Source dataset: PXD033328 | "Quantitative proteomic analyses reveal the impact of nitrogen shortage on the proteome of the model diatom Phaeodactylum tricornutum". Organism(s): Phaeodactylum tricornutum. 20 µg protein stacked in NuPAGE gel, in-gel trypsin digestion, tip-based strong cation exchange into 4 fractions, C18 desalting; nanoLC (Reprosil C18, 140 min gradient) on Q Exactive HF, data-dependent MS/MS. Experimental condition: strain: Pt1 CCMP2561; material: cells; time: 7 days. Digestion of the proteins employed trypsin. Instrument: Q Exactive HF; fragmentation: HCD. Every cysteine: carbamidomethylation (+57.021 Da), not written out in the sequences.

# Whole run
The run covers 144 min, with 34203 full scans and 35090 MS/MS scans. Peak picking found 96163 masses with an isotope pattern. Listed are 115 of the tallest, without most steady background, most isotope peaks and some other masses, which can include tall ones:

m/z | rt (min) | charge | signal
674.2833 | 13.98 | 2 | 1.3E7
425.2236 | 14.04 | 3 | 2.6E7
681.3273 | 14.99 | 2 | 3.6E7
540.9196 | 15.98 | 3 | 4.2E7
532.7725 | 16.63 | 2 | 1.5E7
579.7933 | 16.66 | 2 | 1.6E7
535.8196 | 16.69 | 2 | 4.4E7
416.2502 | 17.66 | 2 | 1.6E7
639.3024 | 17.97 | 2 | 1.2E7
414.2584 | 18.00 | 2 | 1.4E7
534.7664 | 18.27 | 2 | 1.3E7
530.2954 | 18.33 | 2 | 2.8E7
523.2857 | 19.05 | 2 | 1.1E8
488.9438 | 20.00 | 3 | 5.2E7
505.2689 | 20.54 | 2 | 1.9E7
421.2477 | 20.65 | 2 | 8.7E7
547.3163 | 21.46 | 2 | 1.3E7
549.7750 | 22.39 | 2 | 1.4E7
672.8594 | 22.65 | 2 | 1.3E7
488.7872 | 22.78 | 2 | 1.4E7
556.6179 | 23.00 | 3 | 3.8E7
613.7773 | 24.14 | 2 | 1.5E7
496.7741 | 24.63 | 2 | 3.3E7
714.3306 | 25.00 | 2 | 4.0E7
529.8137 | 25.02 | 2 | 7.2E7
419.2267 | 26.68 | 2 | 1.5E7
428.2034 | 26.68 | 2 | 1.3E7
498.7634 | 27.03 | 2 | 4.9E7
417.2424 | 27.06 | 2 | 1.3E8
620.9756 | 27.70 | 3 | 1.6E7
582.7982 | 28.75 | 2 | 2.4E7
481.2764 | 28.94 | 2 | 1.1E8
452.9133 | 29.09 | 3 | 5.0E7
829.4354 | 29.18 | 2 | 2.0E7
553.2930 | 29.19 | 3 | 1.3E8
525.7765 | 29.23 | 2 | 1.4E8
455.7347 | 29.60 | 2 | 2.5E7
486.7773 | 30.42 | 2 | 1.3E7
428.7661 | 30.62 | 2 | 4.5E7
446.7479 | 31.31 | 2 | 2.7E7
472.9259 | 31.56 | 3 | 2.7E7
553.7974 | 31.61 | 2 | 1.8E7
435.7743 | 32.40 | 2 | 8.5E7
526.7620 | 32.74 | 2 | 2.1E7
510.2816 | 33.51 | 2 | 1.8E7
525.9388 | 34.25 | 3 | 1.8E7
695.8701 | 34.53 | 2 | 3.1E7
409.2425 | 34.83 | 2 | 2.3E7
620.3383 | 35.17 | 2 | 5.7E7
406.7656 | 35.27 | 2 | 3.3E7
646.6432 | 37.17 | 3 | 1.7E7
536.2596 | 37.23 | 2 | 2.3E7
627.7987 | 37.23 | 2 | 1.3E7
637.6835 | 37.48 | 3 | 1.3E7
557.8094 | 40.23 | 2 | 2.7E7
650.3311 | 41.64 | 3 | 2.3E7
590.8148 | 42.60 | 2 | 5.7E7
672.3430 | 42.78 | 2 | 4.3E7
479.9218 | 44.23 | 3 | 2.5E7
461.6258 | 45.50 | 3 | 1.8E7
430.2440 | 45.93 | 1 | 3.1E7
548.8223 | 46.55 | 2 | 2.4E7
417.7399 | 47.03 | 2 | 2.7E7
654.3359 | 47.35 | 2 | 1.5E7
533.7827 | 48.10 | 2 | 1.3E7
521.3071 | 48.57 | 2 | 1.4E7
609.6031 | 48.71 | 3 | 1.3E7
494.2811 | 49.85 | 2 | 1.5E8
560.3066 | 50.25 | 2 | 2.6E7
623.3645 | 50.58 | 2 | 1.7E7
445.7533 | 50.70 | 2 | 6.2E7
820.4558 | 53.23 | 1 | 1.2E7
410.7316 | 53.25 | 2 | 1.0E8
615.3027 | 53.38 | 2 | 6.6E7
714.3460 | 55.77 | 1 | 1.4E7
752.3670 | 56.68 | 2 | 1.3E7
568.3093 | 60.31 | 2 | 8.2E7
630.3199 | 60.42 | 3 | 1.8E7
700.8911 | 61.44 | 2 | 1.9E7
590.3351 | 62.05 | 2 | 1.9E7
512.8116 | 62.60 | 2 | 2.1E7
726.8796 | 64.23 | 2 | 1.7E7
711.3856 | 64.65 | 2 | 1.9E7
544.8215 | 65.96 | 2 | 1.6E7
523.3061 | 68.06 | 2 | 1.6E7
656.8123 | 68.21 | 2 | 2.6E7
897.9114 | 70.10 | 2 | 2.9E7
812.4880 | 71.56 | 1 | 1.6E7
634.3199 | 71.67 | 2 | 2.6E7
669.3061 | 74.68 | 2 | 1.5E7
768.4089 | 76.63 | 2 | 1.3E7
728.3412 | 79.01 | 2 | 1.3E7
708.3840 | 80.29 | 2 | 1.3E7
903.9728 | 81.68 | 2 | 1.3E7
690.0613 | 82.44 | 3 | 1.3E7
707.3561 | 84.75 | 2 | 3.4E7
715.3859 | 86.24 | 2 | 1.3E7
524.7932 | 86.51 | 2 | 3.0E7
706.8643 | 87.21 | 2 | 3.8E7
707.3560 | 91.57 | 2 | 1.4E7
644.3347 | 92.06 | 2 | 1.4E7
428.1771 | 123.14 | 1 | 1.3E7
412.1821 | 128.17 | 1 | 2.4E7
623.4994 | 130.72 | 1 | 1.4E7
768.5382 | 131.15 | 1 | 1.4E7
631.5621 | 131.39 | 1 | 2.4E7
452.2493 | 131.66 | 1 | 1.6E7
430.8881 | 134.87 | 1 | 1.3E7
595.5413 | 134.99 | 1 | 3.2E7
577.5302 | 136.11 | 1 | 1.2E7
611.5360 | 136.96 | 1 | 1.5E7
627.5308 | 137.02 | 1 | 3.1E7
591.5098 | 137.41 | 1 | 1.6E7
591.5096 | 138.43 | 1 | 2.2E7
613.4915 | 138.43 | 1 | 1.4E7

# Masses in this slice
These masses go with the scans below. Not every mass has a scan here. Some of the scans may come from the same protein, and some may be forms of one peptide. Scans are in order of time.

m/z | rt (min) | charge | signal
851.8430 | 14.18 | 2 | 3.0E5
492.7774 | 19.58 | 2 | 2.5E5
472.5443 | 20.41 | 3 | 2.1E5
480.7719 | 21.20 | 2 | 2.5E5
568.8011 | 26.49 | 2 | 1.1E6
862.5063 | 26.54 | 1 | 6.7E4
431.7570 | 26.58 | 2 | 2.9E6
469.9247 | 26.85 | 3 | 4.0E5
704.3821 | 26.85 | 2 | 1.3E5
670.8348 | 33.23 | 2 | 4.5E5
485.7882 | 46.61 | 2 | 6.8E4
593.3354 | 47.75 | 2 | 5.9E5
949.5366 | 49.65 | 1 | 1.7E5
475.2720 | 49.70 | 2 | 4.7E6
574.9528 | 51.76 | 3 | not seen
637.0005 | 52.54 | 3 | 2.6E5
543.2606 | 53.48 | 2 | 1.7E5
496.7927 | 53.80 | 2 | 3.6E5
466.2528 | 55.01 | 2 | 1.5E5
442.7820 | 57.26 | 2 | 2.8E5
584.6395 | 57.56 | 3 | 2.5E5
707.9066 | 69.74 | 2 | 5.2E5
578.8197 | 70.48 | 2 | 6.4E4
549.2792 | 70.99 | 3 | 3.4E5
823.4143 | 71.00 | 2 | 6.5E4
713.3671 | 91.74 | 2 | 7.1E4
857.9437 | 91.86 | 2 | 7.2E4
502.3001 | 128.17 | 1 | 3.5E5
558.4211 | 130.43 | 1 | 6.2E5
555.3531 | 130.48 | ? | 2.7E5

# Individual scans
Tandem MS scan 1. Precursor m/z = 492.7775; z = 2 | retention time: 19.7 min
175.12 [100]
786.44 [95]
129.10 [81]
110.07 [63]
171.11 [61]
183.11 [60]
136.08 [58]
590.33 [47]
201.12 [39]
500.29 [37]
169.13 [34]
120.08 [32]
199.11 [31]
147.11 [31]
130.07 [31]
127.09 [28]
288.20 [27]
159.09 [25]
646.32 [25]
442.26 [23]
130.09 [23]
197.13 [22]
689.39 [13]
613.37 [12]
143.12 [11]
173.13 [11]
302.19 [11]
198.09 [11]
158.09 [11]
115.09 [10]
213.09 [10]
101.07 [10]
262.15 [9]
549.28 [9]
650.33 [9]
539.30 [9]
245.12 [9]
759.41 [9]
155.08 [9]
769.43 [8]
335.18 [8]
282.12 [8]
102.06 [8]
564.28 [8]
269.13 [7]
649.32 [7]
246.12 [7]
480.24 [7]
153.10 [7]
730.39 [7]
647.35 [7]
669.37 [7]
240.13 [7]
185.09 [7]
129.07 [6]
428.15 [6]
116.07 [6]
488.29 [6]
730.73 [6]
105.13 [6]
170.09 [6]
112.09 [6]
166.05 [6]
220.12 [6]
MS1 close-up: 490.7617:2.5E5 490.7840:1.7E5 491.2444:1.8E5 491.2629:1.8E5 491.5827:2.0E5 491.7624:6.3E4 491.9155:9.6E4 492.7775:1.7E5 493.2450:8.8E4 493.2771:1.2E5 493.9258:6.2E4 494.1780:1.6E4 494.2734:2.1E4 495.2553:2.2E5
Match: TPPVSGALSR
Confidence in the match: confident
Source protein: Uncharacterized protein (PTTT1_LOCUS8684, A0A8J9S1E6)
Peak assignments:
175.12 [100] y1
786.44 [95] y8
129.10 [81] none
110.07 [63] none
171.11 [61] a2
183.11 [60] none
136.08 [58] none
590.33 [47] y6
201.12 [39] none
500.29 [37] none
169.13 [34] none
120.08 [32] none
199.11 [31] b2
147.11 [31] none
130.07 [31] none
127.09 [28] none
288.20 [27] none
159.09 [25] none
646.32 [25] none
442.26 [23] y9²⁺
130.09 [23] none
197.13 [22] none
689.39 [13] y7
613.37 [12] none
143.12 [11] none
173.13 [11] none
302.19 [11] none
198.09 [11] none
158.09 [11] y1-NH3
115.09 [10] none
213.09 [10] none
101.07 [10] none
262.15 [9] y2
549.28 [9] none
650.33 [9] none
539.30 [9] none
245.12 [9] y2-NH3
759.41 [9] none
155.08 [9] none
769.43 [8] y8-NH3
335.18 [8] none
282.12 [8] none
102.06 [8] none
564.28 [8] none
269.13 [7] none
649.32 [7] none
246.12 [7] none
480.24 [7] none
153.10 [7] none
730.39 [7] none
647.35 [7] none
669.37 [7] none
240.13 [7] none
185.09 [7] none
129.07 [6] none
428.15 [6] none
116.07 [6] none
488.29 [6] none
730.73 [6] none
105.13 [6] none
170.09 [6] none
112.09 [6] imm. R-NH3
166.05 [6] none
220.12 [6] none

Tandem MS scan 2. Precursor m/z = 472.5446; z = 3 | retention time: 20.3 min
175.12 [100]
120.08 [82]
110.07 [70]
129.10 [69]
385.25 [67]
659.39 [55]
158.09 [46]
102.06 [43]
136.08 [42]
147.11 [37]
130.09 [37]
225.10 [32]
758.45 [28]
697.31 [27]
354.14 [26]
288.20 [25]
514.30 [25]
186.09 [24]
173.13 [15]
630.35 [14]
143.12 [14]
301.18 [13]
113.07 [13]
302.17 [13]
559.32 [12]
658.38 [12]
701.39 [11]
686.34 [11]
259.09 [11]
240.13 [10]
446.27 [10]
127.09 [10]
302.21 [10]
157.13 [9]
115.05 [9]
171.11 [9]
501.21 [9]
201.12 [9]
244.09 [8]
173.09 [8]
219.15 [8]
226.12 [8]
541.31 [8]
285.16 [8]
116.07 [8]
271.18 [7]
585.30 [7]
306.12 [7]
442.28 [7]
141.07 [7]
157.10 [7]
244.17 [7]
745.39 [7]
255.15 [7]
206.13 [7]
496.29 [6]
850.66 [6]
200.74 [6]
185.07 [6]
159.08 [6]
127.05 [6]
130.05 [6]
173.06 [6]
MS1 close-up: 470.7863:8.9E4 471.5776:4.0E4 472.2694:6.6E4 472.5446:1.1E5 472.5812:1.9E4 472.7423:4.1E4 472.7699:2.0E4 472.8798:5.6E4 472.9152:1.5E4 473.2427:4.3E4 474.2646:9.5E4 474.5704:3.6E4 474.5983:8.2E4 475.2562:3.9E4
Match: HSEFNDGDEPLR
Confidence in the match: confident
Source protein: Pirin (PTTT1_LOCUS9913, A0A8J9T0R1)
Peak assignments:
175.12 [100] y1
120.08 [82] imm. F
110.07 [70] imm. H
129.10 [69] none
385.25 [67] y3
659.39 [55] none
158.09 [46] y1-NH3
102.06 [43] imm. E
136.08 [42] none
147.11 [37] none
130.09 [37] none
225.10 [32] b2
758.45 [28] none
697.31 [27] none
354.14 [26] b3
288.20 [25] y2
514.30 [25] y4
186.09 [24] none
173.13 [15] none
630.35 [14] none
143.12 [14] none
301.18 [13] none
113.07 [13] none
302.17 [13] none
559.32 [12] none
658.38 [12] none
701.39 [11] none
686.34 [11] y6
259.09 [11] none
240.13 [10] none
446.27 [10] none
127.09 [10] none
302.21 [10] none
157.13 [9] none
115.05 [9] none
171.11 [9] none
501.21 [9] b4
201.12 [9] none
244.09 [8] none
173.09 [8] none
219.15 [8] none
226.12 [8] none
541.31 [8] none
285.16 [8] none
116.07 [8] none
271.18 [7] y2-NH3
585.30 [7] none
306.12 [7] none
442.28 [7] none
141.07 [7] none
157.10 [7] none
244.17 [7] none
745.39 [7] none
255.15 [7] none
206.13 [7] none
496.29 [6] y4-H2O
850.66 [6] none
200.74 [6] none
185.07 [6] none
159.08 [6] none
127.05 [6] none
130.05 [6] none
173.06 [6] DG internal

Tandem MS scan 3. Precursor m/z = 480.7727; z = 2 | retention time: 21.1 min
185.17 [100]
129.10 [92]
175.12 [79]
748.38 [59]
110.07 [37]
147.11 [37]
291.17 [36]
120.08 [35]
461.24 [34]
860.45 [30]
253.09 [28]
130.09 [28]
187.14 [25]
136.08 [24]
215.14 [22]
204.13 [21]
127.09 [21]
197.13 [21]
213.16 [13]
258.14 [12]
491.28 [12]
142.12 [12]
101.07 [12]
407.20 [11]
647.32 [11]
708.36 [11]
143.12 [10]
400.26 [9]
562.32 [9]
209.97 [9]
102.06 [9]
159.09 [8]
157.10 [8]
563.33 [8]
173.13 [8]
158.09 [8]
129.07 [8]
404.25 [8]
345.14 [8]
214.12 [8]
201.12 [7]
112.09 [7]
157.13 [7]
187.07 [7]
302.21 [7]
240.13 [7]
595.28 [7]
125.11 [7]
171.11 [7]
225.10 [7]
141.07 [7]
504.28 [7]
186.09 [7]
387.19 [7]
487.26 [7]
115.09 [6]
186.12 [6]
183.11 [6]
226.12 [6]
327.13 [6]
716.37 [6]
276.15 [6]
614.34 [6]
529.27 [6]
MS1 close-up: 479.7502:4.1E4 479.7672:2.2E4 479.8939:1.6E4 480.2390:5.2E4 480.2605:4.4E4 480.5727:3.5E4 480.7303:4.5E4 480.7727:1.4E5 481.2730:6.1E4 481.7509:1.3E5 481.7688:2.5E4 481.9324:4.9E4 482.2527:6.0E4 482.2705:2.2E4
Match: LVGEASLSGK
Confidence in the match: confident
Source protein: Plastid lipid-associated protein/fibrillin conserved domain-containing protein (PTTT1_LOCUS49506, A0A8J9TF31)
Peak assignments:
185.17 [100] a2
129.10 [92] y1-H2O
175.12 [79] none
748.38 [59] y8
110.07 [37] none
147.11 [37] y1
291.17 [36] y3
120.08 [35] none
461.24 [34] none
860.45 [30] none
253.09 [28] none
130.09 [28] y1-NH3
187.14 [25] none
136.08 [24] none
215.14 [22] none
204.13 [21] y2
127.09 [21] none
197.13 [21] none
213.16 [13] b2
258.14 [12] LSG internal
491.28 [12] y5
142.12 [12] none
101.07 [12] none
407.20 [11] none
647.32 [11] none
708.36 [11] none
143.12 [10] none
400.26 [9] none
562.32 [9] y6
209.97 [9] none
102.06 [9] imm. E
159.09 [8] none
157.10 [8] none
563.33 [8] none
173.13 [8] none
158.09 [8] none
129.07 [8] none
404.25 [8] y4
345.14 [8] GEAS internal
214.12 [8] none
201.12 [7] none
112.09 [7] none
157.13 [7] none
187.07 [7] none
302.21 [7] none
240.13 [7] LSG-H2O internal
595.28 [7] none
125.11 [7] none
171.11 [7] none
225.10 [7] none
141.07 [7] none
504.28 [7] none
186.09 [7] none
387.19 [7] none
487.26 [7] none
115.09 [6] none
186.12 [6] y2-H2O
183.11 [6] none
226.12 [6] none
327.13 [6] none
716.37 [6] none
276.15 [6] none
614.34 [6] none
529.27 [6] none

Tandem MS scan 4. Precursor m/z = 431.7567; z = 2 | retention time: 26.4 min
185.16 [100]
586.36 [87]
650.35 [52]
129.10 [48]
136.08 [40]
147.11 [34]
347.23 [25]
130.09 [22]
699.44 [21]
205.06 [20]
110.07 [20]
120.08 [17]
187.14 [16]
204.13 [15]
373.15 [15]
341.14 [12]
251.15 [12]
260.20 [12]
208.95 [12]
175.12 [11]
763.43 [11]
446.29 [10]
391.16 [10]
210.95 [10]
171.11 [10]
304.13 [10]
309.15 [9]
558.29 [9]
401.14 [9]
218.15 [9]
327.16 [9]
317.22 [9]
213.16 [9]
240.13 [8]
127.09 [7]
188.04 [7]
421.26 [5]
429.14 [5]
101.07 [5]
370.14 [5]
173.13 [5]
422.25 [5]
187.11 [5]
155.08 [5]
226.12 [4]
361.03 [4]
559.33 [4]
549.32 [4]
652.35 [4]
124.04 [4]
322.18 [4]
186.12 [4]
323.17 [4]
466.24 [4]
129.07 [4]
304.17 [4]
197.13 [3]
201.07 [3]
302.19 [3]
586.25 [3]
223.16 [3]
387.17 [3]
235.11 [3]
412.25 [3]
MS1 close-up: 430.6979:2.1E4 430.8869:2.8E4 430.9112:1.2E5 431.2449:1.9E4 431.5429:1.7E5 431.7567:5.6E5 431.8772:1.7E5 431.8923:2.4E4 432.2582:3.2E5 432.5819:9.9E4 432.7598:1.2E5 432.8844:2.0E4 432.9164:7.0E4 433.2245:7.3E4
Match: VIGM[+15.9949]VSIK
Confidence in the match: confident
Source protein: CBS domain-containing protein (PHATRDRAFT_47178, B7G2R8)
Peak assignments:
185.16 [100] a2
586.36 [87] y6-CH4SO
650.35 [52] y6
129.10 [48] y1-H2O
136.08 [40] none
147.11 [34] y1
347.23 [25] y3
130.09 [22] y1-NH3
699.44 [21] y7-CH4SO
205.06 [20] none
110.07 [20] none
120.08 [17] none
187.14 [16] none
204.13 [15] none
373.15 [15] none
341.14 [12] none
251.15 [12] none
260.20 [12] y2
208.95 [12] none
175.12 [11] none
763.43 [11] y7
446.29 [10] y4
391.16 [10] GM[+15.9949]VS internal
210.95 [10] none
171.11 [10] none
304.13 [10] GM[+15.9949]V internal
309.15 [9] none
558.29 [9] none
401.14 [9] none
218.15 [9] none
327.16 [9] none
317.22 [9] none
213.16 [9] b2
240.13 [8] none
127.09 [7] none
188.04 [7] none
421.26 [5] none
429.14 [5] none
101.07 [5] none
370.14 [5] none
173.13 [5] none
422.25 [5] none
187.11 [5] none
155.08 [5] none
226.12 [4] none
361.03 [4] none
559.33 [4] none
549.32 [4] none
652.35 [4] none
124.04 [4] none
322.18 [4] none
186.12 [4] none
323.17 [4] none
466.24 [4] none
129.07 [4] none
304.17 [4] none
197.13 [3] none
201.07 [3] none
302.19 [3] none
586.25 [3] none
223.16 [3] none
387.17 [3] none
235.11 [3] none
412.25 [3] none

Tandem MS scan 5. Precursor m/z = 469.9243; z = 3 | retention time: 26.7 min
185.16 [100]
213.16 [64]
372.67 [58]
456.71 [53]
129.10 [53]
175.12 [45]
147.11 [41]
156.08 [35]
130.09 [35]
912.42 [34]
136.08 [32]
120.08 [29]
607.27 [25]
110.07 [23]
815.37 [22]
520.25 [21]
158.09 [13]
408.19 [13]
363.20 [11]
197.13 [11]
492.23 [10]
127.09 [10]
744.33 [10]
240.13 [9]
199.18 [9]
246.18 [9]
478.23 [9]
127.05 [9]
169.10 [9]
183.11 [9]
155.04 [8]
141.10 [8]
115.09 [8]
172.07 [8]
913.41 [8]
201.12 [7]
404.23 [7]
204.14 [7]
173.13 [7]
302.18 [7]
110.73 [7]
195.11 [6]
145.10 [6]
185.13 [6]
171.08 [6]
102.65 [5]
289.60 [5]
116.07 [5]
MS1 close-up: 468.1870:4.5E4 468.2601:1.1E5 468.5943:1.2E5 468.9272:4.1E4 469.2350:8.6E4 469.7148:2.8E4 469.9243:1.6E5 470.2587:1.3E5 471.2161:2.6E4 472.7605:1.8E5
Match: VLVLAPAHEDTSR
Confidence in the match: confident
Source protein: UBX domain-containing protein (PHATRDRAFT_39993, B7GA66)
Peak assignments:
185.16 [100] a2
213.16 [64] b2
372.67 [58] y6²⁺
456.71 [53] y8²⁺
129.10 [53] none
175.12 [45] y1
147.11 [41] none
156.08 [35] none
130.09 [35] none
912.42 [34] y8
136.08 [32] none
120.08 [29] none
607.27 [25] y5
110.07 [23] imm. H
815.37 [22] y7
520.25 [21] none
158.09 [13] y1-NH3
408.19 [13] y7²⁺
363.20 [11] y3
197.13 [11] none
492.23 [10] y9²⁺
127.09 [10] none
744.33 [10] y6
240.13 [9] APA internal
199.18 [9] none
246.18 [9] none
478.23 [9] y4
127.05 [9] none
169.10 [9] AP internal
183.11 [9] none
155.04 [8] none
141.10 [8] AP-CO internal
115.09 [8] none
172.07 [8] none
913.41 [8] none
201.12 [7] none
404.23 [7] none
204.14 [7] none
173.13 [7] none
302.18 [7] none
110.73 [7] none
195.11 [6] none
145.10 [6] none
185.13 [6] LA internal
171.08 [6] none
102.65 [5] none
289.60 [5] none
116.07 [5] none

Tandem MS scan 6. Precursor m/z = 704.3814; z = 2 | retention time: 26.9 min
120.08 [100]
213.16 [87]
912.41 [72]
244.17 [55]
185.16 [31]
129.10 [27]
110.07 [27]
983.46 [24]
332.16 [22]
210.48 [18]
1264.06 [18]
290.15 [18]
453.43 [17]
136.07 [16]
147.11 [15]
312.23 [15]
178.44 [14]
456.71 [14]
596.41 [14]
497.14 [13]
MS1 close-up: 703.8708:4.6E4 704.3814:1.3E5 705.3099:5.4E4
The same neutral mass as scan 5, at another charge and at about the same time. Recurring here: scan 5's b2, y8 and y8²⁺.
Match: VLVLAPAHEDTSR
Confidence in the match: probable
Source protein: UBX domain-containing protein (PHATRDRAFT_39993, B7GA66)
Peak assignments:
120.08 [100] none
213.16 [87] b2
912.41 [72] y8
244.17 [55] none
185.16 [31] a2
129.10 [27] none
110.07 [27] imm. H
983.46 [24] y9
332.16 [22] none
210.48 [18] none
1264.06 [18] none
290.15 [18] none
453.43 [17] none
136.07 [16] none
147.11 [15] none
312.23 [15] b3
178.44 [14] none
456.71 [14] y8²⁺
596.41 [14] none
497.14 [13] none

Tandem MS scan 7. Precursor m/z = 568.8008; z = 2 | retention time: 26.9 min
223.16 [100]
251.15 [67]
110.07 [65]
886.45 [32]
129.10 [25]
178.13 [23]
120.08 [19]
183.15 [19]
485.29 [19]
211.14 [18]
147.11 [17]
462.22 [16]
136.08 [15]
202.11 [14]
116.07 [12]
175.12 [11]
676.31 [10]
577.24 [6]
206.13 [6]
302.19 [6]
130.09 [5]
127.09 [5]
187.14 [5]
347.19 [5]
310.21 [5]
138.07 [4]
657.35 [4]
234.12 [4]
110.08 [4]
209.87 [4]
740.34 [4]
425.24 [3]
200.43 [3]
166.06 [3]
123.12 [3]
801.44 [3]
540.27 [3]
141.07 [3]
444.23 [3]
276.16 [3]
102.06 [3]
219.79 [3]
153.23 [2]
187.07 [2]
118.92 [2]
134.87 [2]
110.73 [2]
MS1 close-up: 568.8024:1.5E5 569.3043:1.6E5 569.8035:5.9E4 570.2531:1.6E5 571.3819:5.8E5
Match: HLPIVDDAEK
Confidence in the match: confident
Source protein: CBS domain-containing protein (PHATRDRAFT_47178, B7G2R8)
Peak assignments:
223.16 [100] a2
251.15 [67] b2
110.07 [65] imm. H
886.45 [32] y8
129.10 [25] y1-H2O
178.13 [23] none
120.08 [19] none
183.15 [19] LP-CO internal
485.29 [19] none
211.14 [18] LP internal
147.11 [17] y1
462.22 [16] y4
136.08 [15] none
202.11 [14] none
116.07 [12] none
175.12 [11] none
676.31 [10] y6
577.24 [6] y5
206.13 [6] none
302.19 [6] none
130.09 [5] y1-NH3
127.09 [5] none
187.14 [5] none
347.19 [5] y3
310.21 [5] PIV internal
138.07 [4] none
657.35 [4] none
234.12 [4] none
110.08 [4] none
209.87 [4] none
740.34 [4] none
425.24 [3] PIVD internal
200.43 [3] none
166.06 [3] none
123.12 [3] none
801.44 [3] none
540.27 [3] PIVDD internal
141.07 [3] none
444.23 [3] none
276.16 [3] y2
102.06 [3] imm. E
219.79 [3] none
153.23 [2] none
187.07 [2] none
118.92 [2] none
134.87 [2] none
110.73 [2] none

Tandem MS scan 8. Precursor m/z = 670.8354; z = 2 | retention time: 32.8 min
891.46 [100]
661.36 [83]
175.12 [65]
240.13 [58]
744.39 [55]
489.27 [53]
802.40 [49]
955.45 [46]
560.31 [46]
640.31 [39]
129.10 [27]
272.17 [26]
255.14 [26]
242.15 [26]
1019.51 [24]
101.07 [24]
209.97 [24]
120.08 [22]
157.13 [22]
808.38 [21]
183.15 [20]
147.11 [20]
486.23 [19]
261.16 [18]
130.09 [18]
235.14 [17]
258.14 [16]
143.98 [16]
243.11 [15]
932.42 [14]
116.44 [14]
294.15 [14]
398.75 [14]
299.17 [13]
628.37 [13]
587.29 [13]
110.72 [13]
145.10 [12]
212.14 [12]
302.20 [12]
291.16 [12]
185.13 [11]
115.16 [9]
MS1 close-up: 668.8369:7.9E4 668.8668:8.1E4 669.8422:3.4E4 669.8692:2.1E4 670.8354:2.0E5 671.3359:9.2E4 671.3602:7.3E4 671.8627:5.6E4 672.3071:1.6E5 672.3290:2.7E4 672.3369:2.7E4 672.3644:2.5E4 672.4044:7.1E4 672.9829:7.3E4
Match: GSIQFM[+15.9949]TAGTGVR
Confidence in the match: confident
Source protein: Pirin (PTTT1_LOCUS9913, A0A8J9T0R1)
Peak assignments:
891.46 [100] y9-CH4SO
661.36 [83] y7
175.12 [65] y1
240.13 [58] b3-H2O
744.39 [55] y8-CH4SO
489.27 [53] y5
802.40 [49] none
955.45 [46] none
560.31 [46] y6
640.31 [39] none
129.10 [27] none
272.17 [26] none
255.14 [26] none
242.15 [26] none
1019.51 [24] none
101.07 [24] imm. Q
209.97 [24] none
120.08 [22] imm. F
157.13 [22] none
808.38 [21] none
183.15 [20] none
147.11 [20] none
486.23 [19] none
261.16 [18] none
130.09 [18] none
235.14 [17] none
258.14 [16] b3
143.98 [16] none
243.11 [15] none
932.42 [14] none
116.44 [14] none
294.15 [14] none
398.75 [14] none
299.17 [13] none
628.37 [13] none
587.29 [13] none
110.72 [13] none
145.10 [12] none
212.14 [12] none
302.20 [12] none
291.16 [12] none
185.13 [11] none
115.16 [9] none

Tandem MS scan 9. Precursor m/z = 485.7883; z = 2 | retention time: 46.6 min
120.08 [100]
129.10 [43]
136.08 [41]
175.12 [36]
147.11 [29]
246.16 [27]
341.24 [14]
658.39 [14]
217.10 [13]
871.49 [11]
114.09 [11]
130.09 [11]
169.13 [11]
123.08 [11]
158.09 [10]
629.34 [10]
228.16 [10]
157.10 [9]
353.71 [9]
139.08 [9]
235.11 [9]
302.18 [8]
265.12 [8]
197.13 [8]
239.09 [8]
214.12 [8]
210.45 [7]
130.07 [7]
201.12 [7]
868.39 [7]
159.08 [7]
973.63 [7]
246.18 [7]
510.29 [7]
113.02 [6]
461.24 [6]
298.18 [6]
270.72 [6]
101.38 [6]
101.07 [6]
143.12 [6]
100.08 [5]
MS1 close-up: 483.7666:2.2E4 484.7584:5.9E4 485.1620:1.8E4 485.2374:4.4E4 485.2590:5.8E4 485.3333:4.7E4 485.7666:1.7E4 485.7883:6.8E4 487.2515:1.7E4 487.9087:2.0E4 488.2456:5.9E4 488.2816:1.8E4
Match: VGGVALLDAR
Confidence in the match: confident
Source protein: Uncharacterized protein (PTTT1_LOCUS28260, A0A8J9T7U7)
Peak assignments:
120.08 [100] none
129.10 [43] a2
136.08 [41] none
175.12 [36] y1
147.11 [29] none
246.16 [27] y2
341.24 [14] none
658.39 [14] y6
217.10 [13] none
871.49 [11] y9
114.09 [11] none
130.09 [11] none
169.13 [11] none
123.08 [11] none
158.09 [10] y1-NH3
629.34 [10] none
228.16 [10] none
157.10 [9] b2
353.71 [9] none
139.08 [9] none
235.11 [9] none
302.18 [8] none
265.12 [8] none
197.13 [8] none
239.09 [8] none
214.12 [8] b3
210.45 [7] none
130.07 [7] none
201.12 [7] none
868.39 [7] none
159.08 [7] none
973.63 [7] none
246.18 [7] none
510.29 [7] none
113.02 [6] none
461.24 [6] none
298.18 [6] none
270.72 [6] none
101.38 [6] none
101.07 [6] none
143.12 [6] none
100.08 [5] none

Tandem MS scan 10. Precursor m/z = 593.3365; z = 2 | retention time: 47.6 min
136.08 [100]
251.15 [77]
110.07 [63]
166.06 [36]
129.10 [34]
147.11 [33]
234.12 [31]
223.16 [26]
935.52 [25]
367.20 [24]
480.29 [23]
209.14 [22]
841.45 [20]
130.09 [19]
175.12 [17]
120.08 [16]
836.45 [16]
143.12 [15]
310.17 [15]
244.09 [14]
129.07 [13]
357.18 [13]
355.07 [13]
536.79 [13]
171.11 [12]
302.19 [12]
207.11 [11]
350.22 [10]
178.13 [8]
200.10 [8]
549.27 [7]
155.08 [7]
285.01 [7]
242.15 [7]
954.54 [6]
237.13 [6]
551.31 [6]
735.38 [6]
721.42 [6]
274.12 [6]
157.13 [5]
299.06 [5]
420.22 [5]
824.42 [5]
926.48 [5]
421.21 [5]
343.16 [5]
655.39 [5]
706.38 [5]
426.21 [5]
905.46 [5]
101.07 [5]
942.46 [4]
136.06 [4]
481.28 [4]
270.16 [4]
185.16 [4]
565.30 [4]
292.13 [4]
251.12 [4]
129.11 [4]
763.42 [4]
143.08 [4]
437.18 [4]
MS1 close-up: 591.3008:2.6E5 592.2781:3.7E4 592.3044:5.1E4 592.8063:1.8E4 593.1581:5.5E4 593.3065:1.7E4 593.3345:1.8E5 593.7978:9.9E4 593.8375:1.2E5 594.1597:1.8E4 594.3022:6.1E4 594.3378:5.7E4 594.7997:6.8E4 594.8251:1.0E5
Match: LHVDGAILGYK
Confidence in the match: confident
Source protein: Uncharacterized protein (PHATRDRAFT_23687, B7GCP8)
Peak assignments:
136.08 [100] imm. Y
251.15 [77] b2
110.07 [63] imm. H
166.06 [36] none
129.10 [34] y1-H2O
147.11 [33] y1
234.12 [31] none
223.16 [26] a2
935.52 [25] y9
367.20 [24] y3
480.29 [23] y4
209.14 [22] HV-CO internal
841.45 [20] none
130.09 [19] y1-NH3
175.12 [17] none
120.08 [16] none
836.45 [16] y8
143.12 [15] LG-CO internal
310.17 [15] y2
244.09 [14] DGA internal
129.07 [13] GA internal
357.18 [13] DGAI internal
355.07 [13] none
536.79 [13] y10²⁺
171.11 [12] LG internal
302.19 [12] none
207.11 [11] none
350.22 [10] b3
178.13 [8] none
200.10 [8] none
549.27 [7] none
155.08 [7] none
285.01 [7] none
242.15 [7] GAI internal
954.54 [6] none
237.13 [6] HV internal
551.31 [6] none
735.38 [6] none
721.42 [6] y7
274.12 [6] none
157.13 [5] none
299.06 [5] none
420.22 [5] none
824.42 [5] none
926.48 [5] none
421.21 [5] none
343.16 [5] VDGA internal
655.39 [5] none
706.38 [5] b7
426.21 [5] none
905.46 [5] none
101.07 [5] GA-CO internal
942.46 [4] none
136.06 [4] none
481.28 [4] none
270.16 [4] none
185.16 [4] none
565.30 [4] none
292.13 [4] none
251.12 [4] none
129.11 [4] none
763.42 [4] none
143.08 [4] none
437.18 [4] none

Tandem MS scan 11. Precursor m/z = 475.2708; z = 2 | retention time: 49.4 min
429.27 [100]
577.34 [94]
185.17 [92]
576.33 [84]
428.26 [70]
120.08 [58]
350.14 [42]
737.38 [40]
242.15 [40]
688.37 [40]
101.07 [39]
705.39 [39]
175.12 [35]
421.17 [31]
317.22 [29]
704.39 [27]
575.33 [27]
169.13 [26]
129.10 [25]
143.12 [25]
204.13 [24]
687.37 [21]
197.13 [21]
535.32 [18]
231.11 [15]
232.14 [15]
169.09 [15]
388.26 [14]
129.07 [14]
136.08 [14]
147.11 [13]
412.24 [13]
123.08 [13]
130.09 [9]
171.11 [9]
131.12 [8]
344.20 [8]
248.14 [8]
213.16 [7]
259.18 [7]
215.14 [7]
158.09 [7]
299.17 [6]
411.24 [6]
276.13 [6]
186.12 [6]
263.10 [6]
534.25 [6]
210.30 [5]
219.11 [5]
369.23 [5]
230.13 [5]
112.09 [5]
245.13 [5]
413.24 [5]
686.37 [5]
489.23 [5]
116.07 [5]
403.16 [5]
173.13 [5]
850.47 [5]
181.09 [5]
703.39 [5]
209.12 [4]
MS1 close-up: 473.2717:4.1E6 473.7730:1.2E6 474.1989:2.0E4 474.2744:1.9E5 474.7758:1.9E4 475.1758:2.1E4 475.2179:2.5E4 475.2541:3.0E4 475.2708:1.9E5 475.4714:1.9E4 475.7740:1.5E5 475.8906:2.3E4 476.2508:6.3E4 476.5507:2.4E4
Match: VLSDFALGK
Confidence in the match: confident
Source protein: CBS domain-containing protein (PHATRDRAFT_47178, B7G2R8)
Peak assignments:
429.27 [100] none
577.34 [94] none
185.17 [92] a2
576.33 [84] none
428.26 [70] none
120.08 [58] imm. F
350.14 [42] SDF internal
737.38 [40] y7
242.15 [40] ALG internal
688.37 [40] none
101.07 [39] none
705.39 [39] none
175.12 [35] none
421.17 [31] SDFA internal
317.22 [29] y3
704.39 [27] none
575.33 [27] none
169.13 [26] none
129.10 [25] y1-H2O
143.12 [25] none
204.13 [24] y2
687.37 [21] none
197.13 [21] none
535.32 [18] y5
231.11 [15] none
232.14 [15] none
169.09 [15] none
388.26 [14] y4
129.07 [14] none
136.08 [14] none
147.11 [13] y1
412.24 [13] none
123.08 [13] none
130.09 [9] y1-NH3
171.11 [9] none
131.12 [8] none
344.20 [8] none
248.14 [8] none
213.16 [7] b2
259.18 [7] none
215.14 [7] none
158.09 [7] none
299.17 [6] none
411.24 [6] none
276.13 [6] none
186.12 [6] y2-H2O
263.10 [6] none
534.25 [6] none
210.30 [5] none
219.11 [5] none
369.23 [5] none
230.13 [5] none
112.09 [5] none
245.13 [5] none
413.24 [5] none
686.37 [5] none
489.23 [5] none
116.07 [5] none
403.16 [5] none
173.13 [5] none
850.47 [5] y8
181.09 [5] none
703.39 [5] none
209.12 [4] none

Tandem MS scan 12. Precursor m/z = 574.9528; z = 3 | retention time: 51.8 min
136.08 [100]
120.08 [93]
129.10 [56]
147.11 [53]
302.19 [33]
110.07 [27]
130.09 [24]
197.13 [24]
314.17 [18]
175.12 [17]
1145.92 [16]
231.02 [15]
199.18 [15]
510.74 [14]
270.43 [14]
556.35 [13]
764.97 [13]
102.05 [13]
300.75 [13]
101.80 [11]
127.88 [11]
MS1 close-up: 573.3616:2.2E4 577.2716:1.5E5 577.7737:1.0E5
Match: no reliable match

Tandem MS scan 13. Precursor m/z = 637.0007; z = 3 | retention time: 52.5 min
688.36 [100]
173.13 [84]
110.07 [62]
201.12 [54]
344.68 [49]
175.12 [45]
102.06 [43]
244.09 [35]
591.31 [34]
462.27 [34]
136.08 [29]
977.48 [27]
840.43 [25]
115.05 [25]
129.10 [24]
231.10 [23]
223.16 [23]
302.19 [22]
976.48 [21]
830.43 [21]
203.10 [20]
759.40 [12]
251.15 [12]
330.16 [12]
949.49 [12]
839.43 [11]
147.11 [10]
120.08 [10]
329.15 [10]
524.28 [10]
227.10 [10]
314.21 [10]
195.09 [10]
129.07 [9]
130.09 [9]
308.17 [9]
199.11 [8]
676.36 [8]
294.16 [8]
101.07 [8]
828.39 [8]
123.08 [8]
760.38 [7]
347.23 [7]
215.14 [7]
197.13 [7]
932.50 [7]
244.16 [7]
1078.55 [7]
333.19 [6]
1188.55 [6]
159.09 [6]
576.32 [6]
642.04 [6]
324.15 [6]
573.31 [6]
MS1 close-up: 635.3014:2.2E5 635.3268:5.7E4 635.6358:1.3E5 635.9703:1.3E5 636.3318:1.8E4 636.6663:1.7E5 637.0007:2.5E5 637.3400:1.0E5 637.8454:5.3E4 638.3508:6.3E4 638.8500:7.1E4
Match: SLLVGHLNDEAAPESSLR isolated at M+1
Confidence in the match: confident
Source protein: Violaxanthin deepoxidase-related, chloroplast (VDR, B7FR37)
Peak assignments:
688.36 [100] y6
173.13 [84] a2
110.07 [62] imm. H
201.12 [54] b2
344.68 [49] y6²⁺
175.12 [45] y1
102.06 [43] imm. E
244.09 [35] none
591.31 [34] y5
462.27 [34] y4
136.08 [29] none
977.48 [27] none
840.43 [25] none
115.05 [25] none
129.10 [24] none
231.10 [23] none
223.16 [23] HL-CO internal
302.19 [22] none
976.48 [21] none
830.43 [21] y8
203.10 [20] none
759.40 [12] y7
251.15 [12] HL internal
330.16 [12] none
949.49 [12] none
839.43 [11] none
147.11 [10] none
120.08 [10] none
329.15 [10] none
524.28 [10] none
227.10 [10] PE internal
314.21 [10] b3
195.09 [10] GH internal
129.07 [9] none
130.09 [9] none
308.17 [9] GHL internal
199.11 [8] PE-CO internal
676.36 [8] none
294.16 [8] VGH internal
101.07 [8] none
828.39 [8] none
123.08 [8] none
760.38 [7] none
347.23 [7] none
215.14 [7] none
197.13 [7] none
932.50 [7] none
244.16 [7] none
1078.55 [7] b10
333.19 [6] none
1188.55 [6] y11
159.09 [6] none
576.32 [6] none
642.04 [6] none
324.15 [6] none
573.31 [6] none

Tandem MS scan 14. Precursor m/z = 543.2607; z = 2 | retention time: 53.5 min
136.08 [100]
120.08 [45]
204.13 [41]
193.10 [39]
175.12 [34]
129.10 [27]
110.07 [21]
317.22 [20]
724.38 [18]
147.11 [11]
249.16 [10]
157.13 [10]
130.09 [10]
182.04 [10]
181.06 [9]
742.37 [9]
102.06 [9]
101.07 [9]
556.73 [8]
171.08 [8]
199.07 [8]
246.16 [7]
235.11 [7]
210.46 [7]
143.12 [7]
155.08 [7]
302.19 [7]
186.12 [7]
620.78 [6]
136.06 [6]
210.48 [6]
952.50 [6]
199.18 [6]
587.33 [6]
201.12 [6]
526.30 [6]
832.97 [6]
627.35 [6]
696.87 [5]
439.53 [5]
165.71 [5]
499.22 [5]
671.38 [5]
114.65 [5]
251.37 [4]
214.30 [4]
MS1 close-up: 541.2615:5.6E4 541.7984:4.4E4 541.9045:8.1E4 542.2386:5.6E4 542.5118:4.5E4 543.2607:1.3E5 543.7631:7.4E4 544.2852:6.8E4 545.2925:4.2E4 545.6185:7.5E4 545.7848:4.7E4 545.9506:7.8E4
Match: EDVDFYLGK
Confidence in the match: confident
Source protein: Uncharacterized protein (PHATRDRAFT_23687, B7GCP8)
Peak assignments:
136.08 [100] imm. Y
120.08 [45] imm. F
204.13 [41] y2
193.10 [39] none
175.12 [34] none
129.10 [27] y1-H2O
110.07 [21] none
317.22 [20] y3
724.38 [18] none
147.11 [11] y1
249.16 [10] none
157.13 [10] none
130.09 [10] y1-NH3
182.04 [10] none
181.06 [9] none
742.37 [9] y6
102.06 [9] a1
101.07 [9] none
556.73 [8] none
171.08 [8] none
199.07 [8] none
246.16 [7] none
235.11 [7] none
210.46 [7] none
143.12 [7] none
155.08 [7] none
302.19 [7] none
186.12 [7] y2-H2O
620.78 [6] none
136.06 [6] none
210.48 [6] none
952.50 [6] none
199.18 [6] none
587.33 [6] none
201.12 [6] none
526.30 [6] none
832.97 [6] none
627.35 [6] y5
696.87 [5] none
439.53 [5] none
165.71 [5] none
499.22 [5] none
671.38 [5] none
114.65 [5] none
251.37 [4] none
214.30 [4] none

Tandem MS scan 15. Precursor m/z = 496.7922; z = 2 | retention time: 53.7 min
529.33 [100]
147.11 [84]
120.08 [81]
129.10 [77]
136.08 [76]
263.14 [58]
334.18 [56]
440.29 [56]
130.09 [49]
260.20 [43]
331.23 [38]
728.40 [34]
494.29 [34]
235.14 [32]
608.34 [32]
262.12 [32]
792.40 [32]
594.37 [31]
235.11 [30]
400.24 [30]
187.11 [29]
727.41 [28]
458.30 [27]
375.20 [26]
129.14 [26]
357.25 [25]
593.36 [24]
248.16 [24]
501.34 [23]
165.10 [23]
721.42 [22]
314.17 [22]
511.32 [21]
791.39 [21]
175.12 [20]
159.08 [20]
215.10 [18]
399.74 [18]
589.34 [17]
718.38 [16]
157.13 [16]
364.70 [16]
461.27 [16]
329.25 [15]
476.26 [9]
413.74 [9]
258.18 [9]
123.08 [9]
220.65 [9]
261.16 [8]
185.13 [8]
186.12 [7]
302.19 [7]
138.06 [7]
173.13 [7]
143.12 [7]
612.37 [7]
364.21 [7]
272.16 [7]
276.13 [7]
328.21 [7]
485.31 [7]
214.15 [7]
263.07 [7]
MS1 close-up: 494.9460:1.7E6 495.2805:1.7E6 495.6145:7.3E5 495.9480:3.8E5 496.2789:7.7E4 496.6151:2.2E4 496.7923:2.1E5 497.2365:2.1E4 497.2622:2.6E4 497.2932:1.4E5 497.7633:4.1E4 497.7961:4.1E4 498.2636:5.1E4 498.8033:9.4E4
Match: TGIIFNVTK
Confidence in the match: confident
Source protein: 60S ribosomal protein L21 (PTTT1_LOCUS7549, A0A8J9S110)
Peak assignments:
529.33 [100] none
147.11 [84] y1
120.08 [81] imm. F
129.10 [77] y1-H2O
136.08 [76] none
263.14 [58] none
334.18 [56] none
440.29 [56] none
130.09 [49] y1-NH3
260.20 [43] none
331.23 [38] none
728.40 [34] b7-NH3
494.29 [34] none
235.14 [32] none
608.34 [32] y5
262.12 [32] none
792.40 [32] none
594.37 [31] none
235.11 [30] none
400.24 [30] none
187.11 [29] none
727.41 [28] b7-H2O
458.30 [27] none
375.20 [26] IFN internal
129.14 [26] none
357.25 [25] none
593.36 [24] none
248.16 [24] y2
501.34 [23] none
165.10 [23] none
721.42 [22] y6
314.17 [22] none
511.32 [21] none
791.39 [21] none
175.12 [20] none
159.08 [20] b2
215.10 [18] none
399.74 [18] none
589.34 [17] none
718.38 [16] none
157.13 [16] none
364.70 [16] none
461.27 [16] y4
329.25 [15] none
476.26 [9] none
413.74 [9] none
258.18 [9] none
123.08 [9] none
220.65 [9] none
261.16 [8] none
185.13 [8] none
186.12 [7] none
302.19 [7] none
138.06 [7] none
173.13 [7] none
143.12 [7] none
612.37 [7] none
364.21 [7] none
272.16 [7] b3
276.13 [7] none
328.21 [7] none
485.31 [7] none
214.15 [7] none
263.07 [7] none

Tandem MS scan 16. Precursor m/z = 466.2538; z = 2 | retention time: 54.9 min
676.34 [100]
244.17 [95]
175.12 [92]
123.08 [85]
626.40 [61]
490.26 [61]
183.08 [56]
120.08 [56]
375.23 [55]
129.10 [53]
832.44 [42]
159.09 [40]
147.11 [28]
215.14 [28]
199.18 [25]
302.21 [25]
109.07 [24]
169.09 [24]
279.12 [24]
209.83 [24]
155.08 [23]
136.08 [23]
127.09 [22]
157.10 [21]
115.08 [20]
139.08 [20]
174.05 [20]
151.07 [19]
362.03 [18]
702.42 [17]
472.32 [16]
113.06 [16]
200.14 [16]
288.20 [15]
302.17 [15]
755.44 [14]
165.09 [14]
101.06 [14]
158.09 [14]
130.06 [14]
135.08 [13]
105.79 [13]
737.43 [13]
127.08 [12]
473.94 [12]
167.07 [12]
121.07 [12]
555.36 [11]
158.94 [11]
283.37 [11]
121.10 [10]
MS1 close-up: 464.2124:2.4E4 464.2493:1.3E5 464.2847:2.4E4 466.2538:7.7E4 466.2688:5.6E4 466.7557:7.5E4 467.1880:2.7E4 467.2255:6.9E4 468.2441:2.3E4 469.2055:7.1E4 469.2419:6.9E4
Match: VGVWDLSR
Confidence in the match: probable
Source protein: Chromatin assembly factor subunit c (NURF-55, B7FR44)
Peak assignments:
676.34 [100] y5
244.17 [95] none
175.12 [92] y1
123.08 [85] none
626.40 [61] none
490.26 [61] y4
183.08 [56] none
120.08 [56] none
375.23 [55] y3
129.10 [53] a2
832.44 [42] y7
159.09 [40] imm. W
147.11 [28] none
215.14 [28] none
199.18 [25] none
302.21 [25] none
109.07 [24] none
169.09 [24] none
279.12 [24] none
209.83 [24] none
155.08 [23] none
136.08 [23] none
127.09 [22] none
157.10 [21] b2
115.08 [20] none
139.08 [20] none
174.05 [20] none
151.07 [19] none
362.03 [18] none
702.42 [17] none
472.32 [16] none
113.06 [16] none
200.14 [16] none
288.20 [15] none
302.17 [15] none
755.44 [14] none
165.09 [14] none
101.06 [14] none
158.09 [14] y1-NH3
130.06 [14] none
135.08 [13] none
105.79 [13] none
737.43 [13] none
127.08 [12] none
473.94 [12] none
167.07 [12] none
121.07 [12] none
555.36 [11] none
158.94 [11] none
283.37 [11] none
121.10 [10] none

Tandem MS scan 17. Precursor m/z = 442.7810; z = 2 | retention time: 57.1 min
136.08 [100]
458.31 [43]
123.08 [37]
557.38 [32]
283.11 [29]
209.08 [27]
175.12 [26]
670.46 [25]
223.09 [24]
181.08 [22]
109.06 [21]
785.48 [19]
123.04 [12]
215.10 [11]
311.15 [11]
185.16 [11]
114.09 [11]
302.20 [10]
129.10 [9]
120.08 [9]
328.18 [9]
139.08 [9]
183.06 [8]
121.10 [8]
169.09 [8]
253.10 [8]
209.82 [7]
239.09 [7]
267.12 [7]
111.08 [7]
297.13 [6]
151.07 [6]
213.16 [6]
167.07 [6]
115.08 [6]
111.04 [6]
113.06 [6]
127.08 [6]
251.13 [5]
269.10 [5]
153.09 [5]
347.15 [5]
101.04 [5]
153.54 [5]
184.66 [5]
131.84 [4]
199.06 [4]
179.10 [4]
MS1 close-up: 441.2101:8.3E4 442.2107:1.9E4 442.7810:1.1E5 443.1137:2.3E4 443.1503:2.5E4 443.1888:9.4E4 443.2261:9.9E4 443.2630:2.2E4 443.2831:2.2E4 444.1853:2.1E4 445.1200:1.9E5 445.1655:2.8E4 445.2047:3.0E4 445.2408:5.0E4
Match: VDLVVLAR
Confidence in the match: confident
Source protein: Formyl transferase N-terminal domain-containing protein (PTTT1_LOCUS29656, A0A8J9TPY3)
Peak assignments:
136.08 [100] none
458.31 [43] y4
123.08 [37] none
557.38 [32] y5
283.11 [29] none
209.08 [27] none
175.12 [26] y1
670.46 [25] y6
223.09 [24] none
181.08 [22] none
109.06 [21] none
785.48 [19] y7
123.04 [12] none
215.10 [11] b2
311.15 [11] none
185.16 [11] none
114.09 [11] none
302.20 [10] none
129.10 [9] none
120.08 [9] none
328.18 [9] b3
139.08 [9] none
183.06 [8] none
121.10 [8] none
169.09 [8] none
253.10 [8] none
209.82 [7] none
239.09 [7] none
267.12 [7] none
111.08 [7] none
297.13 [6] none
151.07 [6] none
213.16 [6] none
167.07 [6] none
115.08 [6] none
111.04 [6] none
113.06 [6] none
127.08 [6] none
251.13 [5] none
269.10 [5] none
153.09 [5] none
347.15 [5] none
101.04 [5] none
153.54 [5] none
184.66 [5] none
131.84 [4] none
199.06 [4] none
179.10 [4] none

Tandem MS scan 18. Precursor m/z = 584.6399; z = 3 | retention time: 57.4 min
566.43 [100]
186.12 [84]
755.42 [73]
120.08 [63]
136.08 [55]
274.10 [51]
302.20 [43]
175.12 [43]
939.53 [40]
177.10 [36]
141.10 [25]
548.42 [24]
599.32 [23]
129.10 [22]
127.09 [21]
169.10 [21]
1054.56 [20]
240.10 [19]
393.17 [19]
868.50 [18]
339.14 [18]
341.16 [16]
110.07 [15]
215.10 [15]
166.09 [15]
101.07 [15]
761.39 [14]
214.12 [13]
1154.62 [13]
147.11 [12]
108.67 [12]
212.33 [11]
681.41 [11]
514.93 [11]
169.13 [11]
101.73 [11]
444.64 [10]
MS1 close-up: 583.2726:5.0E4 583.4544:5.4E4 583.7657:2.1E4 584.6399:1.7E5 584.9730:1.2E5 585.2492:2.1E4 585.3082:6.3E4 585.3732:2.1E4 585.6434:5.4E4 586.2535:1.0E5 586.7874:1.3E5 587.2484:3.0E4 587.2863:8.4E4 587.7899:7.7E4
Match: NVQQEVDALGVSHLSR
Confidence in the match: probable
Source protein: Uncharacterized protein (PTTT1_LOCUS8684, A0A8J9S1E6)
Peak assignments:
566.43 [100] none
186.12 [84] a2
755.42 [73] y7
120.08 [63] none
136.08 [55] none
274.10 [51] none
302.20 [43] none
175.12 [43] y1
939.53 [40] y9
177.10 [36] none
141.10 [25] none
548.42 [24] none
599.32 [23] y5
129.10 [22] none
127.09 [21] none
169.10 [21] none
1054.56 [20] y10
240.10 [19] none
393.17 [19] none
868.50 [18] y8
339.14 [18] none
341.16 [16] none
110.07 [15] imm. H
215.10 [15] none
166.09 [15] none
101.07 [15] imm. Q
761.39 [14] y14-NH3²⁺
214.12 [13] b2
1154.62 [13] none
147.11 [12] none
108.67 [12] none
212.33 [11] none
681.41 [11] none
514.93 [11] none
169.13 [11] none
101.73 [11] none
444.64 [10] none

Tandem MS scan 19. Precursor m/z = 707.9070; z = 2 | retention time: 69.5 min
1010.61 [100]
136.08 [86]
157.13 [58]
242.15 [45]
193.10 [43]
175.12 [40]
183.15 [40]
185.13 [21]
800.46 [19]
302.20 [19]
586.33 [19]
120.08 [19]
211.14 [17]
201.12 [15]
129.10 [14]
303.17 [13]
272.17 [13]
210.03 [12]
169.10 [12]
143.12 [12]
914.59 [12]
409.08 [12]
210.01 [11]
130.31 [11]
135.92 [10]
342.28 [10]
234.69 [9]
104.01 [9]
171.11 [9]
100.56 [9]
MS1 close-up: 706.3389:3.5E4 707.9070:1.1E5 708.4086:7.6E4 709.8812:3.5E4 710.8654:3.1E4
Match: ALGYPITINTVPR
Confidence in the match: confident
Source protein: NmrA-like domain-containing protein (PTTT1_LOCUS7629, A0A8J9S3J2)
Peak assignments:
1010.61 [100] y9
136.08 [86] imm. Y
157.13 [58] a2
242.15 [45] b3
193.10 [43] none
175.12 [40] y1
183.15 [40] PI-CO internal
185.13 [21] b2
800.46 [19] y7
302.20 [19] none
586.33 [19] y5
120.08 [19] none
211.14 [17] PI internal
201.12 [15] TV internal
129.10 [14] none
303.17 [13] none
272.17 [13] y2
210.03 [12] none
169.10 [12] none
143.12 [12] LG-CO internal
914.59 [12] none
409.08 [12] none
210.01 [11] none
130.31 [11] none
135.92 [10] none
342.28 [10] none
234.69 [9] none
104.01 [9] none
171.11 [9] LG internal
100.56 [9] none

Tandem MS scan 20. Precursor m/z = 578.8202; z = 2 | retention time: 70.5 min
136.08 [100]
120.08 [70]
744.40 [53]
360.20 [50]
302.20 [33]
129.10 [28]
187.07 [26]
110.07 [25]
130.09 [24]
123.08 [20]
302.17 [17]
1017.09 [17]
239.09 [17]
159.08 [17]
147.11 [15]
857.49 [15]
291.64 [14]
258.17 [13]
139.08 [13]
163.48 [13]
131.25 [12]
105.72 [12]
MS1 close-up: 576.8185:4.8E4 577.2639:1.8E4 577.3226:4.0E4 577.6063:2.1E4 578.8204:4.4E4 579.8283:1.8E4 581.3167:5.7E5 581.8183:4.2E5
Match: EGILGLVDQGR
Confidence in the match: probable
Source protein: Beta-carotene isomerase D27-like C-terminal domain-containing protein (PTTT1_LOCUS10959, A0A8J9X1X3)
Peak assignments:
136.08 [100] none
120.08 [70] none
744.40 [53] y7
360.20 [50] y3
302.20 [33] none
129.10 [28] none
187.07 [26] b2
110.07 [25] none
130.09 [24] none
123.08 [20] none
302.17 [17] none
1017.09 [17] none
239.09 [17] none
159.08 [17] a2
147.11 [15] none
857.49 [15] y8
291.64 [14] none
258.17 [13] none
139.08 [13] none
163.48 [13] none
131.25 [12] none
105.72 [12] none

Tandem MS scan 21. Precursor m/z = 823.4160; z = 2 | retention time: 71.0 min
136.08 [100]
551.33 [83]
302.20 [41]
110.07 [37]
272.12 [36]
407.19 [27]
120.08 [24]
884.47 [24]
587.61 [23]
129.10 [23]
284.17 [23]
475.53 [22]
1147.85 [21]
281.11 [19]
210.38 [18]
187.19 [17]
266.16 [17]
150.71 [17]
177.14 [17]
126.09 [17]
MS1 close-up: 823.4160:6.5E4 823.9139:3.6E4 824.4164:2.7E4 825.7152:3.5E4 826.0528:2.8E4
Match: VGDYVDIFADPAVHK
Confidence in the match: probable
Source protein: 60S ribosomal protein L21 (PTTT1_LOCUS7549, A0A8J9S110)
Peak assignments:
136.08 [100] imm. Y
551.33 [83] y5
302.20 [41] none
110.07 [37] imm. H
272.12 [36] b3
407.19 [27] none
120.08 [24] imm. F
884.47 [24] y8
587.61 [23] none
129.10 [23] a2
284.17 [23] y2
475.53 [22] none
1147.85 [21] none
281.11 [19] none
210.38 [18] none
187.19 [17] none
266.16 [17] y2-H2O
150.71 [17] none
177.14 [17] none
126.09 [17] none

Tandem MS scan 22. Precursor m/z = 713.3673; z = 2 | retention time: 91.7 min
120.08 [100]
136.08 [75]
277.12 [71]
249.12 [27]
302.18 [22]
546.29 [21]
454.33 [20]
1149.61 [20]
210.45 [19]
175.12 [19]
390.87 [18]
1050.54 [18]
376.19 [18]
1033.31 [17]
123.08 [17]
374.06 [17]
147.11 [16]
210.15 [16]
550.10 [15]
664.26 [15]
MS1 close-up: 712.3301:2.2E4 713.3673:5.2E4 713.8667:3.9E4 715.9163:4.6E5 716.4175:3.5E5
Match: FEVLYLDEELR
Confidence in the match: probable
Source protein: Plastid lipid-associated protein/fibrillin conserved domain-containing protein (PTTT1_LOCUS49506, A0A8J9TF31)
Peak assignments:
120.08 [100] imm. F
136.08 [75] imm. Y
277.12 [71] b2
249.12 [27] a2
302.18 [22] none
546.29 [21] y4
454.33 [20] none
1149.61 [20] y9
210.45 [19] none
175.12 [19] y1
390.87 [18] none
1050.54 [18] y8
376.19 [18] b3
1033.31 [17] none
123.08 [17] none
374.06 [17] none
147.11 [16] none
210.15 [16] none
550.10 [15] none
664.26 [15] none

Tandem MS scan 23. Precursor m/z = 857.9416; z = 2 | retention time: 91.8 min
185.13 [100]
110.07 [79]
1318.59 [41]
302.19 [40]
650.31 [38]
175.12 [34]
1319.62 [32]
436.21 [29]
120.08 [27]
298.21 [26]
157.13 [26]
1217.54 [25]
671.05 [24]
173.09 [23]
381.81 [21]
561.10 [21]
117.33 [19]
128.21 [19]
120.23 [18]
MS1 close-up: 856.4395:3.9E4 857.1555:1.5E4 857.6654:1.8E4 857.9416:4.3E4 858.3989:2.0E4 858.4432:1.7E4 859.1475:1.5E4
Match: ALLVTGAFAYEQFER
Confidence in the match: probable
Source protein: NmrA-like domain-containing protein (PTTT1_LOCUS7629, A0A8J9S3J2)
Peak assignments:
185.13 [100] b2
110.07 [79] none
1318.59 [41] y11
302.19 [40] none
650.31 [38] none
175.12 [34] y1
1319.62 [32] none
436.21 [29] none
120.08 [27] imm. F
298.21 [26] b3
157.13 [26] a2
1217.54 [25] y10
671.05 [24] none
173.09 [23] none
381.81 [21] none
561.10 [21] none
117.33 [19] none
128.21 [19] none
120.23 [18] none

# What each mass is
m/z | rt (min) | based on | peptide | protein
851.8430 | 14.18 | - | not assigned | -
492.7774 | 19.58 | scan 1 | TPPVSGALSR | Uncharacterized protein (A0A8J9S1E6)
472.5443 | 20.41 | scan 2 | HSEFNDGDEPLR | Pirin (A0A8J9T0R1)
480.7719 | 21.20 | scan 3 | LVGEASLSGK | Plastid lipid-associated protein/fibrillin conserved domain-containing protein (A0A8J9TF31)
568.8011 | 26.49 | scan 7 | HLPIVDDAEK | CBS domain-containing protein (B7G2R8)
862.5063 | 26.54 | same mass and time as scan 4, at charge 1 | VIGM[+15.9949]VSIK | CBS domain-containing protein (B7G2R8)
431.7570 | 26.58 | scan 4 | VIGM[+15.9949]VSIK | CBS domain-containing protein (B7G2R8)
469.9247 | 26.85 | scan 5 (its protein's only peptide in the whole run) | VLVLAPAHEDTSR | UBX domain-containing protein (B7GA66) (rests on one peptide)
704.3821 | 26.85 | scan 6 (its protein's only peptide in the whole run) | VLVLAPAHEDTSR | UBX domain-containing protein (B7GA66) (rests on one peptide)
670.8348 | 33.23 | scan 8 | GSIQFM[+15.9949]TAGTGVR | Pirin (A0A8J9T0R1)
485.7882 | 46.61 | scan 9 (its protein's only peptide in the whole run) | VGGVALLDAR | Uncharacterized protein (A0A8J9T7U7) (rests on one peptide)
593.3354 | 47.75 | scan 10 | LHVDGAILGYK | Uncharacterized protein (B7GCP8)
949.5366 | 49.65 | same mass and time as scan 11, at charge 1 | VLSDFALGK | CBS domain-containing protein (B7G2R8)
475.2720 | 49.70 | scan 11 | VLSDFALGK | CBS domain-containing protein (B7G2R8)
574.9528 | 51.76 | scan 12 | not assigned | -
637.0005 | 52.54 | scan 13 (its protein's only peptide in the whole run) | SLLVGHLNDEAAPESSLR isolated at M+1 | VDR (rests on one peptide)
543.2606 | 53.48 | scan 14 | EDVDFYLGK | Uncharacterized protein (B7GCP8)
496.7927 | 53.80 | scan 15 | TGIIFNVTK | 60S ribosomal protein L21 (A0A8J9S110)
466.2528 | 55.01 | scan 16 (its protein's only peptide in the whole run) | VGVWDLSR | NURF-55 (rests on one peptide)
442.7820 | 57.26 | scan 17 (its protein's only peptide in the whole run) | VDLVVLAR | Formyl transferase N-terminal domain-containing protein (A0A8J9TPY3) (rests on one peptide)
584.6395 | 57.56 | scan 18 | NVQQEVDALGVSHLSR | Uncharacterized protein (A0A8J9S1E6)
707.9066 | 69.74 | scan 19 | ALGYPITINTVPR | NmrA-like domain-containing protein (A0A8J9S3J2)
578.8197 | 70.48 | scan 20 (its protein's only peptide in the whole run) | EGILGLVDQGR | Beta-carotene isomerase D27-like C-terminal domain-containing protein (A0A8J9X1X3) (rests on one peptide)
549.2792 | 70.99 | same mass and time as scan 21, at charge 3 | VGDYVDIFADPAVHK | 60S ribosomal protein L21 (A0A8J9S110)
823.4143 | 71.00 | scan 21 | VGDYVDIFADPAVHK | 60S ribosomal protein L21 (A0A8J9S110)
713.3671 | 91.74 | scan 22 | FEVLYLDEELR | Plastid lipid-associated protein/fibrillin conserved domain-containing protein (A0A8J9TF31)
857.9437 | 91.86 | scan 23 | ALLVTGAFAYEQFER | NmrA-like domain-containing protein (A0A8J9S3J2)
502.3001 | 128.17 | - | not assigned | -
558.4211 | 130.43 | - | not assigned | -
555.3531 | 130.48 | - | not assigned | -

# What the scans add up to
- Scans 1 and 18: 2 peptides of Uncharacterized protein (PTTT1_LOCUS8684, A0A8J9S1E6). These scans cover residues 48-57 and 118-133 of its 331 residues.
- Scans 2 and 8: 2 peptides of Pirin (PTTT1_LOCUS9913, A0A8J9T0R1). These scans cover residues 111-135 of its 234 residues.
- Scans 3 and 22: 2 peptides of Plastid lipid-associated protein/fibrillin conserved domain-containing protein (PTTT1_LOCUS49506, A0A8J9TF31). These scans cover residues 145-154 and 284-294 of its 314 residues.
- Scans 4, 7 and 11: 3 peptides of CBS domain-containing protein (PHATRDRAFT_47178, B7G2R8). These scans cover residues 134-151 and 167-175 of its 182 residues.
- Scans 10 and 14: 2 peptides of Uncharacterized protein (PHATRDRAFT_23687, B7GCP8). These scans cover residues 10-20 and 42-50 of its 106 residues.
- Scans 15 and 21: 2 peptides of 60S ribosomal protein L21 (PTTT1_LOCUS7549, A0A8J9S110). These scans cover residues 36-50 and 61-69 of its 163 residues.
- Scans 19 and 23: 2 peptides of NmrA-like domain-containing protein (PTTT1_LOCUS7629, A0A8J9S3J2). These scans cover residues 78-92 and 232-244 of its 325 residues.